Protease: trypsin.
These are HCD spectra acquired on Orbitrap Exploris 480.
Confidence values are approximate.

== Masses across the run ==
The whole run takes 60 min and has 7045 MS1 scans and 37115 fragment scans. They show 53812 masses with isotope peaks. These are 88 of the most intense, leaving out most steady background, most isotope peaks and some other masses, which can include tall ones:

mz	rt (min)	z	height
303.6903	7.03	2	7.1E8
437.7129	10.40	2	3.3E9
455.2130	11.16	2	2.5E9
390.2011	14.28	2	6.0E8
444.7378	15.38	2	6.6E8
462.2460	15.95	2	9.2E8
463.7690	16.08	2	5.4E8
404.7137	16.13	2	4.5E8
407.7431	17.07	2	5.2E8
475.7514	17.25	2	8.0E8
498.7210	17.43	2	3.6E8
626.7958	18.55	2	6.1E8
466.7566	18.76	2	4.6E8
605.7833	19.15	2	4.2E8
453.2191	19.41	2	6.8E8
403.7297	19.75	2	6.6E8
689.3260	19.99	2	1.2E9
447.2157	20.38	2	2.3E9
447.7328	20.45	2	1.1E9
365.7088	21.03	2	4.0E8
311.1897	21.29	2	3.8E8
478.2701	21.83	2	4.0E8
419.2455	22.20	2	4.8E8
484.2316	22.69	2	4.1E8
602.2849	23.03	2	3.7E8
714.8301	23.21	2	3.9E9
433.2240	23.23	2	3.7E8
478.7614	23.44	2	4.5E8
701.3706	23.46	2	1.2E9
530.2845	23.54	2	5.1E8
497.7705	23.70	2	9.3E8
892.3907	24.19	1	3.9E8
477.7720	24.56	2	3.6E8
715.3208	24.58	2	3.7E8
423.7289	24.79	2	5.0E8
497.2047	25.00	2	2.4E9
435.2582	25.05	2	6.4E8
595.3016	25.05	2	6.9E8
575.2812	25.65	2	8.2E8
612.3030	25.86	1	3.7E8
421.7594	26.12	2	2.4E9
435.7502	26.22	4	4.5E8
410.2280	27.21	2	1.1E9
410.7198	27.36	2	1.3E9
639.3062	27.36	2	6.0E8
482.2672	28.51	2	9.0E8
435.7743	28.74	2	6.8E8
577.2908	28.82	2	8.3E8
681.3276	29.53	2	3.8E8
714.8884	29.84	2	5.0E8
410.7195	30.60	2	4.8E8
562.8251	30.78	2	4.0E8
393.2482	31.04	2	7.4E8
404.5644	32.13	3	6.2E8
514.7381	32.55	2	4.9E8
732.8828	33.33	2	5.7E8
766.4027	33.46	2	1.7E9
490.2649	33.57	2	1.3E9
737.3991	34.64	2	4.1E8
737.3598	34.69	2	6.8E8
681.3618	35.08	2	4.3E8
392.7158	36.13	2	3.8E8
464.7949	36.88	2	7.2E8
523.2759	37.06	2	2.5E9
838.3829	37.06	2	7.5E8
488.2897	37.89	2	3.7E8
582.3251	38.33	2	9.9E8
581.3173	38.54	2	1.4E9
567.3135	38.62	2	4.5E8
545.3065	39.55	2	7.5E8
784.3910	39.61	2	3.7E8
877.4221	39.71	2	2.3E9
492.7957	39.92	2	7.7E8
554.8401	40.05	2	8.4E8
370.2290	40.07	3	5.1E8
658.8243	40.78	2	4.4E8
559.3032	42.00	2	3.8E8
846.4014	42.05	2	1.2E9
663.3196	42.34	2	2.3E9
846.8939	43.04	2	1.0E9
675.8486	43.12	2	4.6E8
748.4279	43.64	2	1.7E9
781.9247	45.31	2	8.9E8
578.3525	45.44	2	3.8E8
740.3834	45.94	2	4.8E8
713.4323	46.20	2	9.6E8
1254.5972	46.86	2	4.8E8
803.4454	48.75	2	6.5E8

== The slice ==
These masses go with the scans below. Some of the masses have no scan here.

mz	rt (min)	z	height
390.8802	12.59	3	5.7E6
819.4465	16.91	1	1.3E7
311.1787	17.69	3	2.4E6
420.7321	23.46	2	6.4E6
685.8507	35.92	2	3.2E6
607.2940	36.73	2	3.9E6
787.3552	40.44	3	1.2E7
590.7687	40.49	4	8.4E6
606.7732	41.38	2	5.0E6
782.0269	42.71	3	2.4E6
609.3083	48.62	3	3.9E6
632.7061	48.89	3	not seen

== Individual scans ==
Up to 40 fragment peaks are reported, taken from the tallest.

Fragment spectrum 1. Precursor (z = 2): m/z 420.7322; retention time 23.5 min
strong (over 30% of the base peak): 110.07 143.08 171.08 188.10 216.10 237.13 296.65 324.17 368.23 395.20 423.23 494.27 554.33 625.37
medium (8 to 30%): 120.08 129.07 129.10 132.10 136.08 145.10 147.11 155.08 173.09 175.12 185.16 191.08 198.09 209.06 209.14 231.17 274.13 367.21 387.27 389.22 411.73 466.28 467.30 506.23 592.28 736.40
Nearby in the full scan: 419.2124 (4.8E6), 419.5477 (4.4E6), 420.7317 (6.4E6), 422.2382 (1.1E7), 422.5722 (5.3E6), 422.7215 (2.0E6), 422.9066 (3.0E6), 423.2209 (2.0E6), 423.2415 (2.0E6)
Fragment matches:
immonium H: 110.07
y1: 132.10
int. TA-CO: 145.10
int. TA-H2O: 155.08
int. TA: 173.09
a2: 188.10
b2-H2O: 198.09
int. VH-CO: 209.14
b2: 216.10
y2: 231.17
int. VH: 237.13
b6-H2O++: 296.65
int. SVH: 324.17
y3: 368.23
int. ASVH: 395.20
prec-H2O++: 411.73
int. SVHV: 423.23
y4: 467.30
y5: 554.33
b6-H2O: 592.28
y6: 625.37
Sequence: NTASVHVL (confident, 99%)

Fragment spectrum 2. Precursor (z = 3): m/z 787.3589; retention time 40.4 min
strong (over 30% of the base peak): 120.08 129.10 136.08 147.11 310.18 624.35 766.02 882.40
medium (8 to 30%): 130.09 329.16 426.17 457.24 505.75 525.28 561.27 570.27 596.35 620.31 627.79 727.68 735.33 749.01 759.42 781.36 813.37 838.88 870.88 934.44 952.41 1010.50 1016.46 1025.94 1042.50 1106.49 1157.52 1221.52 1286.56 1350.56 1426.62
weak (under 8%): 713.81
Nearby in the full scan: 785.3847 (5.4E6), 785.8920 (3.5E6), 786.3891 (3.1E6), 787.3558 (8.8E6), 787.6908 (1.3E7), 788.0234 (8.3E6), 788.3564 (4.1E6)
Fragment matches:
immonium F: 120.08
y1-H2O: 129.10
y1-NH3: 130.09
immonium Y: 136.08
y1: 147.11
y2: 310.18
b3: 329.16
int. FDY: 426.17
y3: 457.24
y7++: 505.75
b5: 525.28
y8-H2O++: 561.27
y8++: 570.27
a6: 596.35
y4: 620.31
b6: 624.35
y9++: 627.79
y11++: 713.81
y5: 735.33
y18+++: 749.01
prec-CH4SO+++: 766.02
prec-H2O+++: 781.36
b14++: 813.37
b15++: 870.88
y6: 882.40
b8: 934.44
b16++: 952.41
y7: 1010.50
y16++: 1016.46
b17++: 1025.94
b10-CH4SO: 1042.50
b10: 1106.49
b11-CH4SO: 1157.52
b11: 1221.52
b12-CH4SO: 1286.56
b12: 1350.56
y11: 1426.62
Sequence: DGRPVVYM[Oxidation]GDDEKFDYFYK (confident, 99%)

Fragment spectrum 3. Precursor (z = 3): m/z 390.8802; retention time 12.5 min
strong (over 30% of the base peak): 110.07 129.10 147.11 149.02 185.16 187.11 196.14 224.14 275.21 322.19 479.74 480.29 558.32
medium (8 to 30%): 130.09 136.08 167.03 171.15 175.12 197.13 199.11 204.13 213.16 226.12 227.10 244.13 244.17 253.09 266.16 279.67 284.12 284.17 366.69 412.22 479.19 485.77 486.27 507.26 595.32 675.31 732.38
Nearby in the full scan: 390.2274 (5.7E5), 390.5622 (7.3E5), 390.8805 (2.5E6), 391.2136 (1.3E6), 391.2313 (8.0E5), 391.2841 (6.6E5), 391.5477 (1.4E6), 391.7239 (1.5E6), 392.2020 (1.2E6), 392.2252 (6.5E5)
Fragment matches:
immonium H: 110.07
y1-H2O: 129.10
y1-NH3: 130.09
y1: 147.11
a2: 185.16
b2: 213.16
y2-H2O: 266.16
y2: 284.17
y6++: 366.69
int. PEHD: 479.19
y8++: 479.74
y4: 480.29
y5: 595.32
int. PEHDPV: 675.31
y6: 732.38
Sequence: LVPEHDPVHK (confident, 99%)

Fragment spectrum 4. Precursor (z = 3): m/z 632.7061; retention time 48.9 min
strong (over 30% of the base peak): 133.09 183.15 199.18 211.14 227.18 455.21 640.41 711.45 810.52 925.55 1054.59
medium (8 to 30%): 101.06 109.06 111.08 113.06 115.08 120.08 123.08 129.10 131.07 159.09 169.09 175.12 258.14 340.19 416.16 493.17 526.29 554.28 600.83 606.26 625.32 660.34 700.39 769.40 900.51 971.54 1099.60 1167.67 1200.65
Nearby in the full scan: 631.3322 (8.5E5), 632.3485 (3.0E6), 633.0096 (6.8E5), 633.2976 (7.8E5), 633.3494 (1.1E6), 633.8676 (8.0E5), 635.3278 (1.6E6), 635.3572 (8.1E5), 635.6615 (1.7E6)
Fragment matches:
immonium F: 120.08
y1: 175.12
a2: 199.18
b2: 227.18
int. VTG: 258.14
y11++: 600.83
y6: 700.39
y8: 900.51
y9: 971.54
y10: 1099.60
y11: 1200.65
Sequence: IIVTGVITQASIAFHVAR (fairly confident, 90%)

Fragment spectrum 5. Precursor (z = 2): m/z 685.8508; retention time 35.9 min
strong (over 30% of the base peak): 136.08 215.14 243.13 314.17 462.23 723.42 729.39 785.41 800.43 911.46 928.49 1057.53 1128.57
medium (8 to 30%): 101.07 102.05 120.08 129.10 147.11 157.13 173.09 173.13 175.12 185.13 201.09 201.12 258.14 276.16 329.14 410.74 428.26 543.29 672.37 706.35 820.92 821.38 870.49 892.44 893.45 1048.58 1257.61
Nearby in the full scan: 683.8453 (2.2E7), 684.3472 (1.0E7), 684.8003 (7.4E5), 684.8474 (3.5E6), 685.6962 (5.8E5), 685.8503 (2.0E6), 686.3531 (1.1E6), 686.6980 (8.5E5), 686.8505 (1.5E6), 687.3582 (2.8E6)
Fragment matches:
immonium Q: 101.07
immonium E: 102.05
y1-H2O: 129.10
y1: 147.11
int. EA-CO: 173.09
int. EA: 201.09
a2: 215.14
b2: 243.13
y2-H2O: 258.14
y2: 276.16
b3: 314.17
int. AEQ: 329.14
y3: 462.23
y5: 672.37
y6: 729.39
y7: 800.43
b9-NH3: 892.44
y8-NH3: 911.46
y8: 928.49
y9: 1057.53
y10: 1128.57
y11: 1257.61
Sequence: LEAEQAGPLWEK (confident, 99%)

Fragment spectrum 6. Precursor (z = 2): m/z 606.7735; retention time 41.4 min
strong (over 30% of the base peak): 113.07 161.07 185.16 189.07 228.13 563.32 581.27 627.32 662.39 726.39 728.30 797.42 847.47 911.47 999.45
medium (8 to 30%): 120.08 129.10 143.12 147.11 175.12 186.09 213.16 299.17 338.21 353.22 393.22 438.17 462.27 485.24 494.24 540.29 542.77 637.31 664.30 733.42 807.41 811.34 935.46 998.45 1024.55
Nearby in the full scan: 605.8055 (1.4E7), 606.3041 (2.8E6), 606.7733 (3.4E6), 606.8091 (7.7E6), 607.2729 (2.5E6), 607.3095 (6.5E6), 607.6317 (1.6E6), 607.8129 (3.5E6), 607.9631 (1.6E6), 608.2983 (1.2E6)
Fragment matches:
immonium F: 120.08
y1: 175.12
b3: 338.21
y7++: 438.17
b4: 485.24
y4: 494.24
y5: 581.27
y6-CH4SO: 664.30
y6: 728.30
y7-CH4SO: 811.34
Sequence: [Gln->pyro-Glu]-QLLM[Oxidation]M[Oxidation]SGFDR (confident, 99%)
Probable second peptide in the scan: GMINAVSFM[Oxidation]VK, 2+, precursor 606.81. Ions: y1 147.11, b2 189.07, y3 393.22, y4 540.29, y5 627.32, y6 726.39, y7 797.42, y8 911.47, y9 1024.55

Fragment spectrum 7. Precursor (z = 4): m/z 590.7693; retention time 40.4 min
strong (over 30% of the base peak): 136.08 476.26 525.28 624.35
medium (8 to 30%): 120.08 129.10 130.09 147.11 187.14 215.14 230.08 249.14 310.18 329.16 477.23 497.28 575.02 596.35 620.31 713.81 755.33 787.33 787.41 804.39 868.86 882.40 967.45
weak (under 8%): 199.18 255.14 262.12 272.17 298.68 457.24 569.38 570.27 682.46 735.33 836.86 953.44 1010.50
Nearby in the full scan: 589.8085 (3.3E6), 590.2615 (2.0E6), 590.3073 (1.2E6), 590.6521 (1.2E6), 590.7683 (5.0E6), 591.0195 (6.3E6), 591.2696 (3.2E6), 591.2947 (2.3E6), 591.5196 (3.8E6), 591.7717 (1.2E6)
Same neutral mass as scan 2, in a different charge state and at about the same time. The peaks in common include that scan's y2, y3, y4, y5, y6, y7, y8++ and y11++.
Fragment matches:
immonium F: 120.08
y1-H2O: 129.10
y1-NH3: 130.09
immonium Y: 136.08
y1: 147.11
y2: 310.18
b3: 329.16
y3: 457.24
a5: 497.28
b5: 525.28
y8++: 570.27
a6: 596.35
y4: 620.31
b6: 624.35
y11++: 713.81
y5: 735.33
y12-CH4SO++: 755.33
y12++: 787.33
b7: 787.41
y13-CH4SO++: 836.86
y13++: 868.86
y6: 882.40
y7: 1010.50
Sequence: DGRPVVYM[Oxidation]GDDEKFDYFYK (confident, 99%)

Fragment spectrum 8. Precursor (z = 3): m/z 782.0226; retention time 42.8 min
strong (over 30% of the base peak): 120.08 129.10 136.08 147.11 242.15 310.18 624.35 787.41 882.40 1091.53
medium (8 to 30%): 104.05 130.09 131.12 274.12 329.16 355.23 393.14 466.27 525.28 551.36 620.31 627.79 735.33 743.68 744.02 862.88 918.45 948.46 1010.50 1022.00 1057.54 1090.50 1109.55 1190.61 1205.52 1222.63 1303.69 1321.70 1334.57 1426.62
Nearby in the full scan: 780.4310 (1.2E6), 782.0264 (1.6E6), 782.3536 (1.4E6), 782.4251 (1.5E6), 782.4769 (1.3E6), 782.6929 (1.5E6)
Relative to scan 7, the neutral mass is about 16.00 Da lighter. The peaks in common include that scan's b6, b7, y1, y2, y4, y5, y6 and y7.
Fragment matches:
immonium M: 104.05
immonium F: 120.08
y1-H2O: 129.10
y1-NH3: 130.09
immonium Y: 136.08
y1: 147.11
y2: 310.18
b3: 329.16
b5: 525.28
y4: 620.31
b6: 624.35
y9++: 627.79
y5: 735.33
y18+++: 743.68
y18+++ M+1: 744.02
b7: 787.41
b15++: 862.88
y6: 882.40
b8: 918.45
y7: 1010.50
b10: 1090.50
b11: 1205.52
b12: 1334.57
y11: 1426.62
Sequence: DGRPVVYMGDDEKFDYFYK (confident, 99%)

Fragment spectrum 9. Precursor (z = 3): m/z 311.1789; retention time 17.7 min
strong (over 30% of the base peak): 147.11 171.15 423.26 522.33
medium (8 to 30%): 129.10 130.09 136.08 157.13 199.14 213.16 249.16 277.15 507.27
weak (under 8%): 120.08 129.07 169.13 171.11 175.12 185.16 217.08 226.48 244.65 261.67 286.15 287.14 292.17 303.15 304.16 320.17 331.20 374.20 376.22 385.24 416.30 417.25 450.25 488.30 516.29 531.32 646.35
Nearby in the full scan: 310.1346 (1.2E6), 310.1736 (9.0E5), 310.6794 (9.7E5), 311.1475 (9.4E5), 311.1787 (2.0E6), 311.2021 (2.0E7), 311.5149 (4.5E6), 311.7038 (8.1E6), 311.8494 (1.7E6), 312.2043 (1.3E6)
Fragment matches:
y1-H2O: 129.10
y1-NH3: 130.09
y1: 147.11
a2: 157.13
y6++: 374.20
y3: 416.30
y4: 531.32
y5: 646.35
Sequence: AITDDLRK (confident, 99%)

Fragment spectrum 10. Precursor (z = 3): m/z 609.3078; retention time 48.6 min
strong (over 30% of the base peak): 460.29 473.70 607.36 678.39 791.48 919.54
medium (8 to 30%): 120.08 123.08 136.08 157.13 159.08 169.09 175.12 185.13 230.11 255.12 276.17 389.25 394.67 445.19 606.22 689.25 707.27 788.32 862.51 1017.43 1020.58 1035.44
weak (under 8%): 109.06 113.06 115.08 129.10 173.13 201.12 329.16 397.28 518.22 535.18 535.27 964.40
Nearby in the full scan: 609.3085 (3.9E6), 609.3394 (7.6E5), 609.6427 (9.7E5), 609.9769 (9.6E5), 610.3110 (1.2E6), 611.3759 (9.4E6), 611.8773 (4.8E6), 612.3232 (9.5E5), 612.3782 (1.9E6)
Fragment matches:
immonium F: 120.08
int. AL-CO: 157.13
int. TG: 159.08
int. TV-CO: 173.13
y1: 175.12
int. AL: 185.13
int. TV: 201.12
int. TGA: 230.11
y2: 276.17
y3: 389.25
y4: 460.29
b6: 535.18
b7: 606.22
y5: 607.36
y6: 678.39
b8-H2O: 689.25
b8: 707.27
b9-H2O: 788.32
y7: 791.48
y8: 862.51
y9: 919.54
b11: 964.40
b12-H2O: 1017.43
y10: 1020.58
b12: 1035.44
Sequence: SDM[Oxidation]GGAATVTGALAFAITR (confident, 99%)

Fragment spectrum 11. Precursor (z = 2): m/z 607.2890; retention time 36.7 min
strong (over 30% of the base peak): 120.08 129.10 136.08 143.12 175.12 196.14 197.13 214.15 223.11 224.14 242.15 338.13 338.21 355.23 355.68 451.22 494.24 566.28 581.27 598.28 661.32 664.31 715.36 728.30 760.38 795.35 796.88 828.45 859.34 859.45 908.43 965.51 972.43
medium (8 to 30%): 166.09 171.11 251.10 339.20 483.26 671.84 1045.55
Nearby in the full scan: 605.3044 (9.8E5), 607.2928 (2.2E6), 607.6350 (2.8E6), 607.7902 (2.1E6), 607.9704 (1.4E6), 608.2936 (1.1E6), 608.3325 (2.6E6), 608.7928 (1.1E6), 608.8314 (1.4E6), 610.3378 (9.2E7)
Against scan 6, this peptide measures about 1.03 Da heavier. Recurring here: that scan's y1, y4, y5 and y6.
Fragment matches:
immonium F: 120.08
y1: 175.12
a2: 214.15
b2-H2O: 224.14
b2: 242.15
b3-NH3: 338.21
b3: 355.23
y4: 494.24
y5: 581.27
prec-H2O++: 598.28
y6-CH4SO: 664.31
y6: 728.30
y7-CH4SO: 795.35
y7: 859.34
y8-CH4SO: 908.43
y8: 972.43
Sequence: QLLMM[Oxidation]SGFDR (confident, 98%)

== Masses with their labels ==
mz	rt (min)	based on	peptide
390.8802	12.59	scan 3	LVPEHDPVHK
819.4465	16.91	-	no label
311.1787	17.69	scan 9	AITDDLRK
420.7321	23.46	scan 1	NTASVHVL
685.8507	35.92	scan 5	LEAEQAGPLWEK
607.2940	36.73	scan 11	QLLMM[Oxidation]SGFDR
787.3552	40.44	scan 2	DGRPVVYM[Oxidation]GDDEKFDYFYK
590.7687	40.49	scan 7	DGRPVVYM[Oxidation]GDDEKFDYFYK
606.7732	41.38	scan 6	[Gln->pyro-Glu]-QLLM[Oxidation]M[Oxidation]SGFDR
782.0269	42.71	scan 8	DGRPVVYMGDDEKFDYFYK
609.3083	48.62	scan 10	SDM[Oxidation]GGAATVTGALAFAITR
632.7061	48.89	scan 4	IIVTGVITQASIAFHVAR